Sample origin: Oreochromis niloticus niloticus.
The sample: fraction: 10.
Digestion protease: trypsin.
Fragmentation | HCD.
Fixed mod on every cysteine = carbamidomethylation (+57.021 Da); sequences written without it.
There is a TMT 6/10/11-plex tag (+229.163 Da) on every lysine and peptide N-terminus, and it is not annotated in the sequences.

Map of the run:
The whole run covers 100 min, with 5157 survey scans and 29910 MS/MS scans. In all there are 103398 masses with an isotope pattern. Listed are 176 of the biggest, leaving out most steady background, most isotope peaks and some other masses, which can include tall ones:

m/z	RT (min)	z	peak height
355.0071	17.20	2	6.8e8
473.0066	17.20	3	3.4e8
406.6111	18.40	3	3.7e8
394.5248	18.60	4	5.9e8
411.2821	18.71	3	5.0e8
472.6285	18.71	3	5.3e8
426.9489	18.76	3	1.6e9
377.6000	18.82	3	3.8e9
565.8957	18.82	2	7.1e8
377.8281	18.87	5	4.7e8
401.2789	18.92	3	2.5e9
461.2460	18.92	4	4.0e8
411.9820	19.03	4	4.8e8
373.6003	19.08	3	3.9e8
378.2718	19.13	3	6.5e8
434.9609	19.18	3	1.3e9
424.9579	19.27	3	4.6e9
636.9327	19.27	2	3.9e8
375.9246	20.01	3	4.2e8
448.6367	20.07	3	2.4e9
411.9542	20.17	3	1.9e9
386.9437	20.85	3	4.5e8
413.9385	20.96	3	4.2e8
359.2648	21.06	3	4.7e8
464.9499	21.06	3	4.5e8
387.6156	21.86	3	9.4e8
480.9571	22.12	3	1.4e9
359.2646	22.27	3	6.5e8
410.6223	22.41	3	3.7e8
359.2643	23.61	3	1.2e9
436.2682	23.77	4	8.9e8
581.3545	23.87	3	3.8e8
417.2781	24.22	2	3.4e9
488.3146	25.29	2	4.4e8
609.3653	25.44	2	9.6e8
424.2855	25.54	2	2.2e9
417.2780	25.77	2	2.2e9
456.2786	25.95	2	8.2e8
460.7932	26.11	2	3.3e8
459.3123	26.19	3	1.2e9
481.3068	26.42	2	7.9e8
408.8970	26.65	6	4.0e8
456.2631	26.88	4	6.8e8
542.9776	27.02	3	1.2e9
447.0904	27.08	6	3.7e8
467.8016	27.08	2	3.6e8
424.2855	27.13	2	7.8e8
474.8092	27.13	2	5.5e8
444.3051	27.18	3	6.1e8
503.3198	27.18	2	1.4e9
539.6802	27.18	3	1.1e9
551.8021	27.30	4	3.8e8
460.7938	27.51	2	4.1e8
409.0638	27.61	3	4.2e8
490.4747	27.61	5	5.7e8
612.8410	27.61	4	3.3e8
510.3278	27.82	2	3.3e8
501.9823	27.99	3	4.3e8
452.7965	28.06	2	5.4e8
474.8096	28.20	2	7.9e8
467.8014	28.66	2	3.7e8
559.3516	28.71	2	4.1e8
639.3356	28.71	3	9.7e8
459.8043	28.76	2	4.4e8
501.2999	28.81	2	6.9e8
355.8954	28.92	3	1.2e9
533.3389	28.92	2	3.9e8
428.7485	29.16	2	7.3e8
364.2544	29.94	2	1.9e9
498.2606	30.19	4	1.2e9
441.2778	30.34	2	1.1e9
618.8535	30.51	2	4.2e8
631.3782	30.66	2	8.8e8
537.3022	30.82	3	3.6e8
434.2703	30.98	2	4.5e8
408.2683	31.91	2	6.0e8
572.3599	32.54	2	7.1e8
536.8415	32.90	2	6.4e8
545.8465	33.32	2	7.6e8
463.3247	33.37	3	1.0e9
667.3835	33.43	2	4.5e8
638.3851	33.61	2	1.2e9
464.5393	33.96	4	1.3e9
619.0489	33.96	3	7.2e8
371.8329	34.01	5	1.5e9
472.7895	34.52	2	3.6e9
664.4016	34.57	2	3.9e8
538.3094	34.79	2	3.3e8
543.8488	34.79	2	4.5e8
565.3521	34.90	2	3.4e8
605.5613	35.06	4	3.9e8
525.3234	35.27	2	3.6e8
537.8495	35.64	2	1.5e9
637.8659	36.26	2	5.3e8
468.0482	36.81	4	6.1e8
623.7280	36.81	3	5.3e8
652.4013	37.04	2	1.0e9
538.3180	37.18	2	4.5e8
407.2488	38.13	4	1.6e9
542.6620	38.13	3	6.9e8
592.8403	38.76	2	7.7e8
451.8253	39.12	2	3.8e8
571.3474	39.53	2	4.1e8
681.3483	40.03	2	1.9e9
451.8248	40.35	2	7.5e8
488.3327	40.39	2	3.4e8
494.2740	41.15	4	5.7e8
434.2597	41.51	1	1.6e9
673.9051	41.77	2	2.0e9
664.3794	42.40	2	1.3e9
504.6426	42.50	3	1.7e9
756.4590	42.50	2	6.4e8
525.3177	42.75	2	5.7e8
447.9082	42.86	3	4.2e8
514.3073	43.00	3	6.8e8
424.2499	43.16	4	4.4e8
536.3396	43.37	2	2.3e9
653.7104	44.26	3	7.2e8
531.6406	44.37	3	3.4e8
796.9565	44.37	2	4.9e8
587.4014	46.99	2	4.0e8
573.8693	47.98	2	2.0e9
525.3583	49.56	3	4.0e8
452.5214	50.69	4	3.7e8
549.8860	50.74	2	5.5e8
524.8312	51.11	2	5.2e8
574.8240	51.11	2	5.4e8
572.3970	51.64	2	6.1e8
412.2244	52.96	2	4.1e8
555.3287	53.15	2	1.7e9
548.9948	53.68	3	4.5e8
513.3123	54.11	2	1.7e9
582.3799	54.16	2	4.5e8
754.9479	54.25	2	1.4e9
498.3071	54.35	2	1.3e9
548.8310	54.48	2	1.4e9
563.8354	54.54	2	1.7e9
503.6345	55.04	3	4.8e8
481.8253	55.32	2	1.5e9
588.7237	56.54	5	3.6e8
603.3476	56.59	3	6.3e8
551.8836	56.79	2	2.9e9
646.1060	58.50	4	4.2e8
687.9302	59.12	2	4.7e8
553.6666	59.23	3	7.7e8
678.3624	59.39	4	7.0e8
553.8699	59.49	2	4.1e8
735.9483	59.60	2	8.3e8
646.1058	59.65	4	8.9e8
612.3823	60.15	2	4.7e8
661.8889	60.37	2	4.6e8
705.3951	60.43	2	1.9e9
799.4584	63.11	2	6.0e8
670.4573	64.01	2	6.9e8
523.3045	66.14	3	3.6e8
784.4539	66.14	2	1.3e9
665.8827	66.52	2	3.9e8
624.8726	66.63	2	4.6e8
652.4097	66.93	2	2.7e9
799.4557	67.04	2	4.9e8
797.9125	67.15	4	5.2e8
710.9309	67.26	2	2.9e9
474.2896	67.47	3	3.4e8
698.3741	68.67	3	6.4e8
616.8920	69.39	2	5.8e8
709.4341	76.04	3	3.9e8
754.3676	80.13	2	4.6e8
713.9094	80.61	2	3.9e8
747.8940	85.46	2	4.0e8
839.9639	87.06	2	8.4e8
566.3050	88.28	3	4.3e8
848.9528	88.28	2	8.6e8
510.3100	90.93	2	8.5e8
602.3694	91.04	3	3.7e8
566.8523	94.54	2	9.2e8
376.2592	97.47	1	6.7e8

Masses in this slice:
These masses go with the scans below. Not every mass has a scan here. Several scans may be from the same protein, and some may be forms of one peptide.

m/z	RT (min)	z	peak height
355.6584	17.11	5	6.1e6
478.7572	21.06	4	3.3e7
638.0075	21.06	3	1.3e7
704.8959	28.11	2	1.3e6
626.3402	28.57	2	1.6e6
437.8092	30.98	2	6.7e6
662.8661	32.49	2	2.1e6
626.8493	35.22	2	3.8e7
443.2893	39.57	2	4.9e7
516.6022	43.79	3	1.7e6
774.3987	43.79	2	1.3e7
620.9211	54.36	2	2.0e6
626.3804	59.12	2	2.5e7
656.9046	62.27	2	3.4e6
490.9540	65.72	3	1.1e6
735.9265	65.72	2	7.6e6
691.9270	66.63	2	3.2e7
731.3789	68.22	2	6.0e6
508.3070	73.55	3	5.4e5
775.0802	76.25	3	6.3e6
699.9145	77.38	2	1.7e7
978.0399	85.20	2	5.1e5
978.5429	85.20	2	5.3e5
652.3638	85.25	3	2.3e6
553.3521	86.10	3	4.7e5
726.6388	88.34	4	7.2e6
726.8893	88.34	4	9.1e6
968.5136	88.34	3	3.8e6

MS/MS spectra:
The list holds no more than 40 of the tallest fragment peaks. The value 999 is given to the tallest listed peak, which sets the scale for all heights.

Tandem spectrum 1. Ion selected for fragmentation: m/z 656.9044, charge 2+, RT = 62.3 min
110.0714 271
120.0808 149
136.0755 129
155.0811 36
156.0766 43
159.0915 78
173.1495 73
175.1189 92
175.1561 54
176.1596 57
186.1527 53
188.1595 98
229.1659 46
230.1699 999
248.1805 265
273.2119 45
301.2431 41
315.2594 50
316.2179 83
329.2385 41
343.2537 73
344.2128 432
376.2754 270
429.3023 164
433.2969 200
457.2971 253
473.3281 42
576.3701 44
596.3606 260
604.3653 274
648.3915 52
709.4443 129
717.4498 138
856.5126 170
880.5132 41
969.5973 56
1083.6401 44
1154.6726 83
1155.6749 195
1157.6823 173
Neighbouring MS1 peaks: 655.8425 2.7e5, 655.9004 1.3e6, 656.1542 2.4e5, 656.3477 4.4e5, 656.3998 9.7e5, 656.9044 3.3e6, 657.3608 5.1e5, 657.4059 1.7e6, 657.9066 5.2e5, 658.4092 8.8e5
Best match: NIFIYGK (confidence 0.99)
Source protein: m7GpppX diphosphatase (DCPS, I3KFK5)
Assigned peaks:
ion	m/z
imm. F	120.0808
imm. Y	136.0755
tag ion	230.1699
a1	316.2179
b1	344.2128
y1	376.2754
a2	429.3023
y2	433.2969
b2	457.2971
a3	576.3701
y3	596.3606
b3	604.3653
precursor-NH3(2+)	648.3915
y4	709.4443
b4	717.4498
y5	856.5126
b5	880.5132
y6	969.5973

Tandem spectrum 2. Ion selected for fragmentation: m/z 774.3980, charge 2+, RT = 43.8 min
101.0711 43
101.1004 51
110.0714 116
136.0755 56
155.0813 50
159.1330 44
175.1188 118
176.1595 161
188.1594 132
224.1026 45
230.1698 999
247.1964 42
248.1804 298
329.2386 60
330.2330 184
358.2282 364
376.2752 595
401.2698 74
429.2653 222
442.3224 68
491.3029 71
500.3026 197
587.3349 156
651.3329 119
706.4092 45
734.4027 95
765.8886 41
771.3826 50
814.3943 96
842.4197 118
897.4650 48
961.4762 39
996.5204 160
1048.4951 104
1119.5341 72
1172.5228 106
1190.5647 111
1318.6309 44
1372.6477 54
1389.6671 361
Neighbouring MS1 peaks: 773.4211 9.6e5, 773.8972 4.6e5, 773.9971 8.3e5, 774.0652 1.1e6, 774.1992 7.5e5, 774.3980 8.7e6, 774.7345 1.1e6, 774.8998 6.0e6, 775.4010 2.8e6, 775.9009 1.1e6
Best match: QAASFYCDK (confidence 0.99)
Source protein: 4-hydroxyphenylpyruvate dioxygenase (hpda, I3K4K0)
Assigned peaks:
ion	m/z
imm. Q	101.0711
imm. Y	136.0755
tag ion	230.1698
a1	330.2330
b1	358.2282
y1	376.2752
a2	401.2698
b2	429.2653
y2	491.3029
b3	500.3026
b4	587.3349
y3	651.3329
a5	706.4092
b5	734.4027
precursor-NH3(2+)	765.8886
y4	814.3943
b6	897.4650
y6	1048.4951
y7	1119.5341
b8	1172.5228
y8	1190.5647

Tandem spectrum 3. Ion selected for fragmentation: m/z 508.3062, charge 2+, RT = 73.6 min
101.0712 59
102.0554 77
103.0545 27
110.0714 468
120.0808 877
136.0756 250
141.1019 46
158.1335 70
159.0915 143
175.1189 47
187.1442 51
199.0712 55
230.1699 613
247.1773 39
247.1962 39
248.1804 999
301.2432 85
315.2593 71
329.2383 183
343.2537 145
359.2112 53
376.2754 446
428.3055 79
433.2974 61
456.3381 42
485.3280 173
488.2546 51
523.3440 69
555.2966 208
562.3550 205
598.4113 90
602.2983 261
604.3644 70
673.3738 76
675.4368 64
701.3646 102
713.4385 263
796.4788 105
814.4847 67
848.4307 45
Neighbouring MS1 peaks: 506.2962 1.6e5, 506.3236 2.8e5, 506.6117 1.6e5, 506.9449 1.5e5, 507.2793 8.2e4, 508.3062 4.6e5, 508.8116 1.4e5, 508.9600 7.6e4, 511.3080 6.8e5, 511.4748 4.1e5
Best match: not identified

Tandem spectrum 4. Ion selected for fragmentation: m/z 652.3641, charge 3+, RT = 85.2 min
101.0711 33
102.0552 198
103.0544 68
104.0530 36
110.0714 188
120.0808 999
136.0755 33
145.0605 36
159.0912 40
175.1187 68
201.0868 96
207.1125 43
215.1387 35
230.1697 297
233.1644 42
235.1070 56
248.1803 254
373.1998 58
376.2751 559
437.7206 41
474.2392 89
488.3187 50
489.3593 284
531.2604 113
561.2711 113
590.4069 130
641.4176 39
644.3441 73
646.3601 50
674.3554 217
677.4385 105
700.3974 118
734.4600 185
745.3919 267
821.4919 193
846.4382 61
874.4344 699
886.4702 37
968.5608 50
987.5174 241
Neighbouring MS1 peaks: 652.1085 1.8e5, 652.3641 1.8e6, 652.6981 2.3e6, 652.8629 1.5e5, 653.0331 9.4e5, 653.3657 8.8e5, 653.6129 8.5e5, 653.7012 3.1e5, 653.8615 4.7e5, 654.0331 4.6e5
Best match: EDSLAELFSGSTLK (confidence 0.99)
Source protein: m7GpppX diphosphatase (DCPS, I3KFK5)
Assigned peaks:
ion	m/z
imm. E	102.0552
imm. F	120.0808
int(SG)	145.0605
int(AE)	201.0868
int(FS-CO)	207.1125
int(TL)	215.1387
tag ion	230.1697
int(FS)	235.1070
y1	376.2751
b2	474.2392
y2	489.3593
b3	561.2711
y3	590.4069
precursor-H2O(3+)	646.3601
b4	674.3554
y4	677.4385
y5	734.4600
b5	745.3919
y6	821.4919
a6	846.4382
b6	874.4344
y7	968.5608
b7	987.5174

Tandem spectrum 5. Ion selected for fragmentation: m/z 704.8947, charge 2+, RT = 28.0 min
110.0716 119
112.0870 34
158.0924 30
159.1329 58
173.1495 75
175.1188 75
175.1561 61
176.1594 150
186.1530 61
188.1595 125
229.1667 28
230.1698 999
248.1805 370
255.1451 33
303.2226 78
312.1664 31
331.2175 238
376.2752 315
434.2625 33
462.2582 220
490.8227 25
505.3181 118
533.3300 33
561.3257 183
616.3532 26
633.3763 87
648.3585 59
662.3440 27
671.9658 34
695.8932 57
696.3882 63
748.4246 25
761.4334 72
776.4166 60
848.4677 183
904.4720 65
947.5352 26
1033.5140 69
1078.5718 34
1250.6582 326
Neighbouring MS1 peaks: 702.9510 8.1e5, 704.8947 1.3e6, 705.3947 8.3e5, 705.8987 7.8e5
Best match: TMVSQQEK (confidence 0.99)
Source protein: ATP-binding cassette sub-family D member 3 (ABCD3, I3JTF5)
Assigned peaks:
ion	m/z
tag ion	230.1698
a1	303.2226
b1	331.2175
y1	376.2752
a2	434.2625
b2	462.2582
y2	505.3181
a3	533.3300
b3	561.3257
y3-NH3	616.3532
y3	633.3763
b4	648.3585
precursor-H2O(2+)	695.8932
precursor-NH3(2+)	696.3882
a5	748.4246
y4	761.4334
b5	776.4166
y5	848.4677
b6	904.4720
y6	947.5352
b7	1033.5140
y7	1078.5718

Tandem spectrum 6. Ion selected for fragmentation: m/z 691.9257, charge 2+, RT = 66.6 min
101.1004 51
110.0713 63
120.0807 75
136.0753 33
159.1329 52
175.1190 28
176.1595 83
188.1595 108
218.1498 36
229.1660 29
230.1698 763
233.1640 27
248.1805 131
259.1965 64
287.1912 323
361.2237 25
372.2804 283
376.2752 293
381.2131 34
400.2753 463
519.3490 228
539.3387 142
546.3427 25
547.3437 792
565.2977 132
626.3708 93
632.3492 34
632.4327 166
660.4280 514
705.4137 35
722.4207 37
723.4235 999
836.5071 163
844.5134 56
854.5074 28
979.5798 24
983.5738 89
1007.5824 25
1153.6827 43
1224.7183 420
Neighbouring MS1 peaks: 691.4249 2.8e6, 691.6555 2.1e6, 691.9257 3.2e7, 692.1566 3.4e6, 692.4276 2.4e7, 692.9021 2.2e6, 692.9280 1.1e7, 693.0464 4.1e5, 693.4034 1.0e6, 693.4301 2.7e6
Best match: GLFLPSYK (confidence 0.99)
Source protein: 4-hydroxyphenylpyruvate dioxygenase (hpda, I3K4K0)
Assigned peaks:
ion	m/z
imm. F	120.0807
imm. Y	136.0753
tag ion	230.1698
a1	259.1965
b1	287.1912
a2	372.2804
y1	376.2752
b2	400.2753
a3	519.3490
y2	539.3387
b3	547.3437
y3	626.3708
a4	632.4327
b4	660.4280
y4-H2O	705.4137
y4	723.4235
y5	836.5071
b6	844.5134
a7	979.5798
y6	983.5738
b7	1007.5824

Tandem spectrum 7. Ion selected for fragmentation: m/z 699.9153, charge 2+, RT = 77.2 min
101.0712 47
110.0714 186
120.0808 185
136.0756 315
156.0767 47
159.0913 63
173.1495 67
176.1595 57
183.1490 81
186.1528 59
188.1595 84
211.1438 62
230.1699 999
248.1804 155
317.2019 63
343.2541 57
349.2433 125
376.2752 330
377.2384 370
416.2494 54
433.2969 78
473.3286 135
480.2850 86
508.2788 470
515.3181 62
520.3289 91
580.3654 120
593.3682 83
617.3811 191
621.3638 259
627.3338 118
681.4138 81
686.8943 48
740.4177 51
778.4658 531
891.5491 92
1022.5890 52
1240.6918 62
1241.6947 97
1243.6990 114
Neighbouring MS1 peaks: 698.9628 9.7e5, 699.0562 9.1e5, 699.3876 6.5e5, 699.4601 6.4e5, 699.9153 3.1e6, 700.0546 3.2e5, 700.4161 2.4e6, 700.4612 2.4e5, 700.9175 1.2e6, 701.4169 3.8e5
Best match: FMLPTGFK (confidence 0.99)
Source protein: 60S ribosomal protein L32 (rpl32, A0A669DY89)
Assigned peaks:
ion	m/z
imm. F	120.0808
int(LP-CO)	183.1490
int(LP)	211.1438
tag ion	230.1699
a1	349.2433
y1	376.2752
b1	377.2384
a2	480.2850
b2	508.2788
y3	580.3654
a3	593.3682
b3	621.3638
y4	681.4138
y5	778.4658
y6	891.5491
y7	1022.5890

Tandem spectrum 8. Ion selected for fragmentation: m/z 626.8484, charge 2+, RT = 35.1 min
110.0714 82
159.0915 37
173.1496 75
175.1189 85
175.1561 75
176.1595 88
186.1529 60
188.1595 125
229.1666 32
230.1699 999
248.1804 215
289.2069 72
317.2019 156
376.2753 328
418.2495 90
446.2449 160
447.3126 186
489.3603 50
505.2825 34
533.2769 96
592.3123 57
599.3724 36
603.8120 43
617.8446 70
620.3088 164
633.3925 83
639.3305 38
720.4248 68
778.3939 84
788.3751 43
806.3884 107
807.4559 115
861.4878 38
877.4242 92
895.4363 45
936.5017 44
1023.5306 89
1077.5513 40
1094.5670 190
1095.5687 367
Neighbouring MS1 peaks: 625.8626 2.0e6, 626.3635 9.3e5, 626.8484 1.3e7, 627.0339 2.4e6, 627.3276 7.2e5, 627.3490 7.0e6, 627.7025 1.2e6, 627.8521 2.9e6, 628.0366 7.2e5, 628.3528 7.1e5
Best match: SESSWAK (confidence 0.99)
Source protein: Large ribosomal subunit protein eL14 (RPL14, A0A669C805)
Assigned peaks:
ion	m/z
imm. W	159.0915
tag ion	230.1699
a1	289.2069
b1	317.2019
y1	376.2753
a2	418.2495
b2	446.2449
y2	447.3126
a3	505.2825
b3	533.2769
a4	592.3123
precursor-H2O(2+)	617.8446
b4	620.3088
y3	633.3925
y4	720.4248
a5	778.3939
b5-H2O	788.3751
b5	806.3884
y5	807.4559
b6	877.4242
y6	936.5017

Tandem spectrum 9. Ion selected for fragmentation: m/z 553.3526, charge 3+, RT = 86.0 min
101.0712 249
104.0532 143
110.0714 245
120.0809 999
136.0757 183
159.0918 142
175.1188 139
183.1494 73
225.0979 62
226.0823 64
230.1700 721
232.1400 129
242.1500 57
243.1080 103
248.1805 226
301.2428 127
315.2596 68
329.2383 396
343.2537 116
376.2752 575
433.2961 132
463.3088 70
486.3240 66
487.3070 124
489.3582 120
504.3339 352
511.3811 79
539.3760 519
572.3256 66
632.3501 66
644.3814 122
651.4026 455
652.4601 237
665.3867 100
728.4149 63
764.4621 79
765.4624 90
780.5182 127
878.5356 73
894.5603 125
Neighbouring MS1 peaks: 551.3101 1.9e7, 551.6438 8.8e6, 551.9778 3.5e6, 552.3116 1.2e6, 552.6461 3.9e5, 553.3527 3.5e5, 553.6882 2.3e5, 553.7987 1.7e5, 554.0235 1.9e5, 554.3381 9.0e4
Best match: VPLLQNIFQK (confidence 0.99)
Source protein: m7GpppX diphosphatase (DCPS, I3KFK5)
Assigned peaks:
ion	m/z
imm. Q	101.0712
imm. F	120.0809
tag ion	230.1700
int(LQ)	242.1500
int(QN)	243.1080
a1	301.2428
b1	329.2383
y1	376.2752
y2-H2O	486.3240
y2-NH3	487.3070
y2	504.3339
a3	511.3811
b3	539.3760
y3	651.4026
b4	652.4601
b5	780.5182
y5	878.5356
b6	894.5603

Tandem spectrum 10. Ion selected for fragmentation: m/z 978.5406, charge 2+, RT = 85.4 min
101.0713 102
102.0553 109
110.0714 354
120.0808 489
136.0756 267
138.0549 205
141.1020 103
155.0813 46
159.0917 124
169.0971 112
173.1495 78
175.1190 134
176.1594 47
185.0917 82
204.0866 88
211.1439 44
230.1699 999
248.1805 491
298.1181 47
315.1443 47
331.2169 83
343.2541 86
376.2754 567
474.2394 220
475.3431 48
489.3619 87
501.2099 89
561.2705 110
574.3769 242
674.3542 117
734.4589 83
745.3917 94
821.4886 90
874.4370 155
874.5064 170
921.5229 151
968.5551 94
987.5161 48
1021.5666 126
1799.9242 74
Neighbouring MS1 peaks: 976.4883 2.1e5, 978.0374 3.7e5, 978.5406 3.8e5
Best match: EDSLAELFSGSTLK picked at isotope +1 (confidence 0.99)
Source protein: m7GpppX diphosphatase (DCPS, I3KFK5)
Assigned peaks:
ion	m/z
imm. E	102.0553
imm. F	120.0808
tag ion	230.1699
a1	331.2169
y1	376.2754
b2	474.2394
y2	489.3619
b3	561.2705
b4	674.3542
y5	734.4589
b5	745.3917
y6	821.4886
b6	874.4370
y7	968.5551
b7	987.5161

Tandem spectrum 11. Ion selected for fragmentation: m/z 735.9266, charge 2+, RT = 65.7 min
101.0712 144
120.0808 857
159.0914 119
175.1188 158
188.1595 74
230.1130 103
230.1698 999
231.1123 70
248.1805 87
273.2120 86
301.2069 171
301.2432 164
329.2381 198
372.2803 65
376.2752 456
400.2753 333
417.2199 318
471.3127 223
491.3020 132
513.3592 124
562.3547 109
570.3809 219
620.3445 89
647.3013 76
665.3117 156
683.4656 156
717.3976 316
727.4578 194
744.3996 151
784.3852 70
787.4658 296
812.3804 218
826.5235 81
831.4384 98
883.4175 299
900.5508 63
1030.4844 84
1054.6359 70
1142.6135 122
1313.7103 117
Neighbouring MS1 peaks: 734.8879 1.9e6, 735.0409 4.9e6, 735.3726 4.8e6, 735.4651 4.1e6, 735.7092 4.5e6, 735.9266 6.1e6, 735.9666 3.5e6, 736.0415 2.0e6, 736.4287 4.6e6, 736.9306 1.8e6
Best match: VAIVDVIDQNR (confidence 0.99)
Source protein: Large ribosomal subunit protein eL14 (RPL14, A0A669C805)
Assigned peaks:
ion	m/z
imm. Q	101.0712
y1	175.1188
tag ion	230.1698
a1	301.2432
b1	329.2381
a2	372.2803
b2	400.2753
y3	417.2199
b3	513.3592
b5	727.4578
y6	744.3996
b6	826.5235
b8	1054.6359
y10	1142.6135

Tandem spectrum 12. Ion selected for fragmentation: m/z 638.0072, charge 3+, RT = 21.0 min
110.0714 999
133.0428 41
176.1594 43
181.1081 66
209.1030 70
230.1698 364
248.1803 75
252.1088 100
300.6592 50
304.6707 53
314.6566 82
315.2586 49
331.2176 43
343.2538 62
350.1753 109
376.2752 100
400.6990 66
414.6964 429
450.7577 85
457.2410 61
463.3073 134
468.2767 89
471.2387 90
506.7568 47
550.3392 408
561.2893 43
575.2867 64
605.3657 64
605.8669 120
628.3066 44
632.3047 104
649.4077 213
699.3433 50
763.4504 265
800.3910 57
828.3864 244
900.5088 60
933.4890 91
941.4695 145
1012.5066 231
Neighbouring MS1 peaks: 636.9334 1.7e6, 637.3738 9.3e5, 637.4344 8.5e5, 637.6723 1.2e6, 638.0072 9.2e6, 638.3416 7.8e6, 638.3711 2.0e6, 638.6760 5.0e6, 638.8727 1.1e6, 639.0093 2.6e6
Best match: THCAEIAHNVSSK (confidence 0.99)
Source protein: 60S ribosomal protein L32 (rpl32, A0A669DY89)
Assigned peaks:
ion	m/z
imm. H	110.0714
imm. C(cam)	133.0428
int(AH-CO)	181.1081
int(AH)	209.1030
tag ion	230.1698
int(HN)	252.1088
b3(2+)	314.6566
b1	331.2176
b4(2+)	350.1753
y1	376.2752
b5(2+)	414.6964
y6(2+)	450.7577
y2	463.3073
b2	468.2767
b6(2+)	471.2387
b7(2+)	506.7568
y3	550.3392
b8(2+)	575.2867
b3	628.3066
b9(2+)	632.3047
y4	649.4077
b4	699.3433
y5	763.4504
a5	800.3910
b5	828.3864
y6	900.5088
b6	941.4695
b7	1012.5066

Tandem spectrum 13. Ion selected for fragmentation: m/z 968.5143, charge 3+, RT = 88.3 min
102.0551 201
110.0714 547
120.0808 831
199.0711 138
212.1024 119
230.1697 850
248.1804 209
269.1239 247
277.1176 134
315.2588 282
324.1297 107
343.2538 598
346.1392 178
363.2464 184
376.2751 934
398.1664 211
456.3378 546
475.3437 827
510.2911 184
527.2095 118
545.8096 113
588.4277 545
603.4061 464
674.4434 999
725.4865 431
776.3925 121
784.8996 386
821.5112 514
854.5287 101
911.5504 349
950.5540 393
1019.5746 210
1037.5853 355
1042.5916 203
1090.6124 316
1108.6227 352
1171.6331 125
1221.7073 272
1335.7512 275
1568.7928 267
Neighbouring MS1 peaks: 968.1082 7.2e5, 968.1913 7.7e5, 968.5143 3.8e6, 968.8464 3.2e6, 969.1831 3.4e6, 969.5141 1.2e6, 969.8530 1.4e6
Best match: IIFAFESALNPGNEEMGEHLVK (confidence 0.99)
Source protein: 4-hydroxyphenylpyruvate dioxygenase (hpda, I3K4K0)
Assigned peaks:
ion	m/z
imm. E	102.0551
imm. H	110.0714
imm. F	120.0808
int(NP)	212.1024
tag ion	230.1697
int(NPG)	269.1239
int(FE)	277.1176
a1	315.2588
int(GEH)	324.1297
b1	343.2538
y4(2+)	363.2464
y1	376.2751
int(PGNE)	398.1664
b2	456.3378
y2	475.3437
int(PGNEE)	527.2095
y3	588.4277
b3	603.4061
b4	674.4434
y4	725.4865
y12-NH3(2+)	776.3925
y12(2+)	784.8996
b5	821.5112
y5	854.5287
y6	911.5504
b6	950.5540
b7-H2O	1019.5746
b7	1037.5853
y7	1042.5916
b8-H2O	1090.6124
b8	1108.6227
y8	1171.6331
b9	1221.7073
b10	1335.7512
y12	1568.7928

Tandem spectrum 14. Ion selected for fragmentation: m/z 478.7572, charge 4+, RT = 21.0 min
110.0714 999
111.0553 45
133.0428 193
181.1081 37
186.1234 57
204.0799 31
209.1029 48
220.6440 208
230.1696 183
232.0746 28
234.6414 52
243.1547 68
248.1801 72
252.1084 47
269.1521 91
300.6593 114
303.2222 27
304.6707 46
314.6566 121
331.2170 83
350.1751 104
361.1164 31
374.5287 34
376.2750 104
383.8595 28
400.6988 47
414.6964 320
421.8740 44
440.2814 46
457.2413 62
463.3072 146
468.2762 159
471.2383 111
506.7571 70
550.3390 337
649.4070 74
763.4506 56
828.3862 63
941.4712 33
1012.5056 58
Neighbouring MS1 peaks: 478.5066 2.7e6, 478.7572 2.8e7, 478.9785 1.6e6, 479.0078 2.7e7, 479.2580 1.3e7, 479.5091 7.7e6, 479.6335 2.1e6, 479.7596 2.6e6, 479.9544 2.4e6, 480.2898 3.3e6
Same neutral mass as scan 12, at another charge and at about the same time. Recurring here: scan 12's b6(2+), b7, b7(2+), y1, y2, y3, y4 and y5.
Best match: THCAEIAHNVSSK (confidence 0.99)
Source protein: 60S ribosomal protein L32 (rpl32, A0A669DY89)
Assigned peaks:
ion	m/z
imm. H	110.0714
imm. C(cam)	133.0428
int(AH-CO)	181.1081
int(CA-CO)	204.0799
int(AH)	209.1029
tag ion	230.1696
int(CA)	232.0746
b2(2+)	234.6414
int(HN)	252.1084
a1	303.2222
b3(2+)	314.6566
b1	331.2170
b4(2+)	350.1751
int(CAE)	361.1164
y1	376.2750
b8(3+)	383.8595
b5(2+)	414.6964
b9(3+)	421.8740
a2	440.2814
y2	463.3072
b2	468.2762
b6(2+)	471.2383
b7(2+)	506.7571
y3	550.3390
y4	649.4070
y5	763.4506
b5	828.3862
b6	941.4712
b7	1012.5056

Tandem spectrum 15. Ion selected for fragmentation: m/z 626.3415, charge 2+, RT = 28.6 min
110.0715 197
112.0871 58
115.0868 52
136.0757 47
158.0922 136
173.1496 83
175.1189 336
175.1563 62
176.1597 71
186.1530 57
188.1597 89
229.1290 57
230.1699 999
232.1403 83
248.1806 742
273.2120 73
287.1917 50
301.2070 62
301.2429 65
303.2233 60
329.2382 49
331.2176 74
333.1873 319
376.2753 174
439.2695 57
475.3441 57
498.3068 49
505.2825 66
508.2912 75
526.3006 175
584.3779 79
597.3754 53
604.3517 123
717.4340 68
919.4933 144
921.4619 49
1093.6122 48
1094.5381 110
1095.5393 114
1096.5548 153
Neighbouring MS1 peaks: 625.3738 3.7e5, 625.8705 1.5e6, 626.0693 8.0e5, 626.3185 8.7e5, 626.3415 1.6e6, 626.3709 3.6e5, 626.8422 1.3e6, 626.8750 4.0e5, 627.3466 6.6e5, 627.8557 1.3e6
Best match: TSSVLSDSAR (confidence 0.99)
Source protein: m7GpppX diphosphatase (DCPS, I3KFK5)
Assigned peaks:
ion	m/z
imm. R-NH3	112.0871
y1-NH3	158.0922
y1	175.1189
y2-NH3	229.1290
tag ion	230.1699
a1	303.2233
b1	331.2176
y3	333.1873
b3	505.2825
b4	604.3517
b5	717.4340
b7	919.4933
y9	921.4619

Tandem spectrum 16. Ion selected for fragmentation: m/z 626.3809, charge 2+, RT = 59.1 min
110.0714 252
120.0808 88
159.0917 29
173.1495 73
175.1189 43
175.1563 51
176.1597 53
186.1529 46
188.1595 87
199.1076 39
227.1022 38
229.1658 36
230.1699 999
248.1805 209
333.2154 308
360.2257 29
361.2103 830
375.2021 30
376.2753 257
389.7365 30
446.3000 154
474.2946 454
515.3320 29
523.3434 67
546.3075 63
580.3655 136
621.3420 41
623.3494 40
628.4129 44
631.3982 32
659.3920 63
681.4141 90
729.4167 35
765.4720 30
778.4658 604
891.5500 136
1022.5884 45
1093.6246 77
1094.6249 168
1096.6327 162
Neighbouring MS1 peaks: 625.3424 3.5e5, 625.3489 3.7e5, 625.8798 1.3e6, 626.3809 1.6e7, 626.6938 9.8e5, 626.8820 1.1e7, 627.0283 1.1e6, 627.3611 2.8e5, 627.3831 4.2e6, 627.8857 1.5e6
Against scan 7, this peptide measures about 147.07 Da lighter. Shared peaks include scan 7's y1, y3, y4, y5 and y6. Moved by the same mass: that scan's b2 to 361.2103 (b1 here), b3 to 474.2946 (b2 here).
Best match: MLPTGFK (confidence 0.99)
Source protein: 60S ribosomal protein L32 (rpl32, A0A669DY89)
Assigned peaks:
ion	m/z
imm. F	120.0808
int(PT)	199.1076
tag ion	230.1699
a1	333.2154
b1	361.2103
y1	376.2753
y5(2+)	389.7365
a2	446.3000
b2	474.2946
y2	523.3434
y3	580.3655
y4	681.4141
b5	729.4167
y5	778.4658
y6	891.5500

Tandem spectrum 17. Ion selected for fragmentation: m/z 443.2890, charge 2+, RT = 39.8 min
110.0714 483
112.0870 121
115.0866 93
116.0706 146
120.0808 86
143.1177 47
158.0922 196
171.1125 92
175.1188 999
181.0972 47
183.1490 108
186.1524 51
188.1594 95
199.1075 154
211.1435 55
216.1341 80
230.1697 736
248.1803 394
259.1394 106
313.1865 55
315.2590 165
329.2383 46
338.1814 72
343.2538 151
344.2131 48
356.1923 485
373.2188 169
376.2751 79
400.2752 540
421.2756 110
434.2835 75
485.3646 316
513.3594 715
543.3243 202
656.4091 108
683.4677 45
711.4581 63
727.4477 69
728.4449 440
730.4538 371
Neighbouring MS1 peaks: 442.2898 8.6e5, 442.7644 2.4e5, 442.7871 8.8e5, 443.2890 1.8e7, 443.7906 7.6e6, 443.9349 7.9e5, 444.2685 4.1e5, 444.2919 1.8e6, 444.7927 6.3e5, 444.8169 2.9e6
Best match: unidentified

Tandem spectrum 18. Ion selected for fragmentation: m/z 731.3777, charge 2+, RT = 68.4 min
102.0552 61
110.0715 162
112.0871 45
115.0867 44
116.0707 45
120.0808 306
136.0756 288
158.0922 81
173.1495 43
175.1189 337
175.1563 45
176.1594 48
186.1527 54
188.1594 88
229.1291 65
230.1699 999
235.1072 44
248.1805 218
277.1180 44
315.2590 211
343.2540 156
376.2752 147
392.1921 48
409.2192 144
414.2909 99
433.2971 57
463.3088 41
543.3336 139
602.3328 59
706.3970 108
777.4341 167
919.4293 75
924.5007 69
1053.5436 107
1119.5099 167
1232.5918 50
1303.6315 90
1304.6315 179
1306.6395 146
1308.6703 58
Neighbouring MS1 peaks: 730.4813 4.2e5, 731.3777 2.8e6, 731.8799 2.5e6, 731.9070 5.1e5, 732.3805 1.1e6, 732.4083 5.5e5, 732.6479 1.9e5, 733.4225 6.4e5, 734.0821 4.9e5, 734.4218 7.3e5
Best match: IAEYAFEYAR (confidence 0.99)
Source protein: Isocitrate dehydrogenase [NAD] subunit, mitochondrial (IDH3A, A0A669F0X1)
Assigned peaks:
ion	m/z
imm. E	102.0552
imm. R-NH3	112.0871
imm. F	120.0808
imm. Y	136.0756
y1-NH3	158.0922
y1	175.1189
y2-NH3	229.1291
tag ion	230.1699
int(YA)	235.1072
int(FE)	277.1180
a1	315.2590
b1	343.2540
y3-NH3	392.1921
y3	409.2192
b2	414.2909
b3	543.3336
b4	706.3970
b5	777.4341
y7	919.4293
b6	924.5007
b7	1053.5436
y9	1119.5099

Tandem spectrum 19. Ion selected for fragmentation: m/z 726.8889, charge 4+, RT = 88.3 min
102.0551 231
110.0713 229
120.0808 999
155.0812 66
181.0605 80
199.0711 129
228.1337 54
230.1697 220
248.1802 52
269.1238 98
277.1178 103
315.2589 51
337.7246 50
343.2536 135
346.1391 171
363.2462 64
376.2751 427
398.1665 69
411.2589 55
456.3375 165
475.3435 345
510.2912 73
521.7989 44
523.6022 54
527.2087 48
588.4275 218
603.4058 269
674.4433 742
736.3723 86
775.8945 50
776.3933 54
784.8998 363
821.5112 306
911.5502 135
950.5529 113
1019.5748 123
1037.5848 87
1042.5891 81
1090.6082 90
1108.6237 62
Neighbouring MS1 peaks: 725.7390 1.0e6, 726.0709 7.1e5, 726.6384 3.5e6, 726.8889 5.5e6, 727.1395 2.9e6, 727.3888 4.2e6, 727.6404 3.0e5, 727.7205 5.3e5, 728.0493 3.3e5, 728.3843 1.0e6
Best match: IIFAFESALNPGNEEMGEHLVK picked at isotope +1 (confidence 0.90); IIFAFESALN(deam)PGNEEMGEHLVK (confidence 0.10)
Either deamidation, or the instrument picked a heavier isotope.
Source protein: 4-hydroxyphenylpyruvate dioxygenase (hpda, I3K4K0)
Assigned peaks (best match):
ion	m/z
imm. E	102.0551
imm. H	110.0713
imm. F	120.0808
int(PG)	155.0812
int(LN)	228.1337
tag ion	230.1697
int(NPG)	269.1238
int(FE)	277.1178
a1	315.2589
b1	343.2536
y4(2+)	363.2462
y1	376.2751
int(PGNE)	398.1665
b2	456.3375
y2	475.3435
y7(2+)	521.7989
y12(3+)	523.6022
int(PGNEE)	527.2087
y3	588.4275
b3	603.4058
b4	674.4433
y11(2+)	736.3723
y12-H2O(2+)	775.8945
y12-NH3(2+)	776.3933
y12(2+)	784.8998
b5	821.5112
y6	911.5502
b6	950.5529
b7-H2O	1019.5748
b7	1037.5848
y7	1042.5891
b8-H2O	1090.6082
b8	1108.6237

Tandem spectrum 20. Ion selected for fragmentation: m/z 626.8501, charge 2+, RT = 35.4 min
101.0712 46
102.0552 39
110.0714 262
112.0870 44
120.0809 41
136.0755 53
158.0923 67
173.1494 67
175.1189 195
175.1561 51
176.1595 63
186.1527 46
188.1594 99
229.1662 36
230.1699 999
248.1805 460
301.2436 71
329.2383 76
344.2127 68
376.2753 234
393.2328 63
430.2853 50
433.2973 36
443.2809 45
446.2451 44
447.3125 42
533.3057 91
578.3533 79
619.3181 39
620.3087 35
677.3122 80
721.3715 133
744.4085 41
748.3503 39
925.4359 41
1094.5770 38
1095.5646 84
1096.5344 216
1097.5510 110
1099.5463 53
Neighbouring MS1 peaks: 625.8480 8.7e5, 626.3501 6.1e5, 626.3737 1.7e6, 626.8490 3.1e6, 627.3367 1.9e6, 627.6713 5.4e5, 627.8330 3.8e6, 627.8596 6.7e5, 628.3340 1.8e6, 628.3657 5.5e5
Same precursor as scan 8 and at about the same time. Shared peaks include that scan's b2, b4, y1 and y2.
Best match: SESSWAK (confidence 0.60)
Source protein: Large ribosomal subunit protein eL14 (RPL14, A0A669C805), if the peptide is right
Assigned peaks:
ion	m/z
imm. E	102.0552
tag ion	230.1699
y1	376.2753
y2-NH3	430.2853
b2	446.2451
y2	447.3125
b4	620.3087

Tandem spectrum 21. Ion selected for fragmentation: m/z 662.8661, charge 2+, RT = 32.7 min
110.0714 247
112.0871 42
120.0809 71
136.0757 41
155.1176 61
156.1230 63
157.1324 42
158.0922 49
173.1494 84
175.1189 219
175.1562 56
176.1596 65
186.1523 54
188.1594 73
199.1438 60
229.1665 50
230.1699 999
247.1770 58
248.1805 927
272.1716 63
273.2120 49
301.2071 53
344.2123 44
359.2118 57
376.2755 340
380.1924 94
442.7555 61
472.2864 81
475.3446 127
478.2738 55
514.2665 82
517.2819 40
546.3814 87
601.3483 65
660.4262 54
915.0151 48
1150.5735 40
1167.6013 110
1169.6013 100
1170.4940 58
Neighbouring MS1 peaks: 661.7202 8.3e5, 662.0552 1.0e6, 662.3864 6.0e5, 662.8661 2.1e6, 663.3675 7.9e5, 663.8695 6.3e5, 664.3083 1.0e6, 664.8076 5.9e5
Best match: unidentified

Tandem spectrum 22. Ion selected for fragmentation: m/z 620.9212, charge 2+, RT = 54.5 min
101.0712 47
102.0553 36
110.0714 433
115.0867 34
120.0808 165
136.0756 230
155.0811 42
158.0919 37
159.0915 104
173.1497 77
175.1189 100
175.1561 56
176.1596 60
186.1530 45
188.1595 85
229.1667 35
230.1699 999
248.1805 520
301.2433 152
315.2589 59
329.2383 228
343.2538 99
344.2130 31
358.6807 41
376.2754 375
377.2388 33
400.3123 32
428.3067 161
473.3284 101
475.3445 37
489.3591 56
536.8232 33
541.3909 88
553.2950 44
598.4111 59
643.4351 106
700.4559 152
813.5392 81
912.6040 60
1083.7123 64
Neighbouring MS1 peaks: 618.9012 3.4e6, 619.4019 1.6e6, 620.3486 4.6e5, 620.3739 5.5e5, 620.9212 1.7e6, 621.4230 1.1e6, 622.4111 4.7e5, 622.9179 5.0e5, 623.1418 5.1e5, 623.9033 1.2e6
Best match: VVLGPGLK (confidence 0.95)
Source protein: Tripartite motif-containing protein 16-like (A0A669D558)
Assigned peaks:
ion	m/z
tag ion	230.1699
a1	301.2433
b1	329.2383
y1	376.2754
a2	400.3123
b2	428.3067
y2	489.3591
b3	541.3909
b4	598.4111
y4	643.4351
y5	700.4559
y6	813.5392
y7	912.6040

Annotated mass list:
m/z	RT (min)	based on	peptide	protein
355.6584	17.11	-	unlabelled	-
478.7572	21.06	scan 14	THCAEIAHNVSSK	rpl32
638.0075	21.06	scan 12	THCAEIAHNVSSK	rpl32
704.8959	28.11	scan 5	TMVSQQEK	ABCD3
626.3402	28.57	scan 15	TSSVLSDSAR	DCPS
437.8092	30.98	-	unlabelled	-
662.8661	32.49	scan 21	unlabelled	-
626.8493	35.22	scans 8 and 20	SESSWAK	RPL14
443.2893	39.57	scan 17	unlabelled	-
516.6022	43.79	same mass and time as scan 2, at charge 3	QAASFYCDK	hpda
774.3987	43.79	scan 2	QAASFYCDK	hpda
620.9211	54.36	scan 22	VVLGPGLK	Tripartite motif-containing protein 16-like (A0A669D558)
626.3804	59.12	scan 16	MLPTGFK	rpl32
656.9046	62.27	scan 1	NIFIYGK	DCPS
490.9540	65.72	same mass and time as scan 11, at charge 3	VAIVDVIDQNR	RPL14
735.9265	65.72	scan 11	VAIVDVIDQNR	RPL14
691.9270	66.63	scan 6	GLFLPSYK	hpda
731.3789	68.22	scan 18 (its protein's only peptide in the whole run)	IAEYAFEYAR	IDH3A (rests on one peptide)
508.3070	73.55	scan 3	unlabelled	-
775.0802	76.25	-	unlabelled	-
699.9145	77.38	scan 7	FMLPTGFK	rpl32
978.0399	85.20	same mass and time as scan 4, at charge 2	EDSLAELFSGSTLK	DCPS
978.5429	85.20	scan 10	EDSLAELFSGSTLK picked at isotope +1	DCPS
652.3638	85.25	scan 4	EDSLAELFSGSTLK	DCPS
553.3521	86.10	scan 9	VPLLQNIFQK	DCPS
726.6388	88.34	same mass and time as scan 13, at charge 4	IIFAFESALNPGNEEMGEHLVK	hpda
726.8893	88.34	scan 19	IIFAFESALNPGNEEMGEHLVK picked at isotope +1	hpda
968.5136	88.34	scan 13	IIFAFESALNPGNEEMGEHLVK	hpda

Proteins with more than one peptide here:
- Scans 1, 4, 9, 10 and 15: 4 peptides of m7GpppX diphosphatase (DCPS, I3KFK5). These scans cover residues 53-62, 65-71, 88-101 and 234-243 of its 333 residues.
- Scans 2, 6, 13 and 19: 3 peptides of 4-hydroxyphenylpyruvate dioxygenase (hpda, I3K4K0). These scans cover residues 17-25, 53-74 and 141-148 of its 403 residues.
- Scans 7, 12, 14 and 16: 3 peptides of 60S ribosomal protein L32 (rpl32, A0A669DY89). These scans cover residues 83-90 and 109-121 of its 150 residues.
- Scans 8 and 11: 2 peptides of Large ribosomal subunit protein eL14 (RPL14, A0A669C805). These scans cover residues 25-35 and 87-93 of its 137 residues. Scan 20 may belong here too.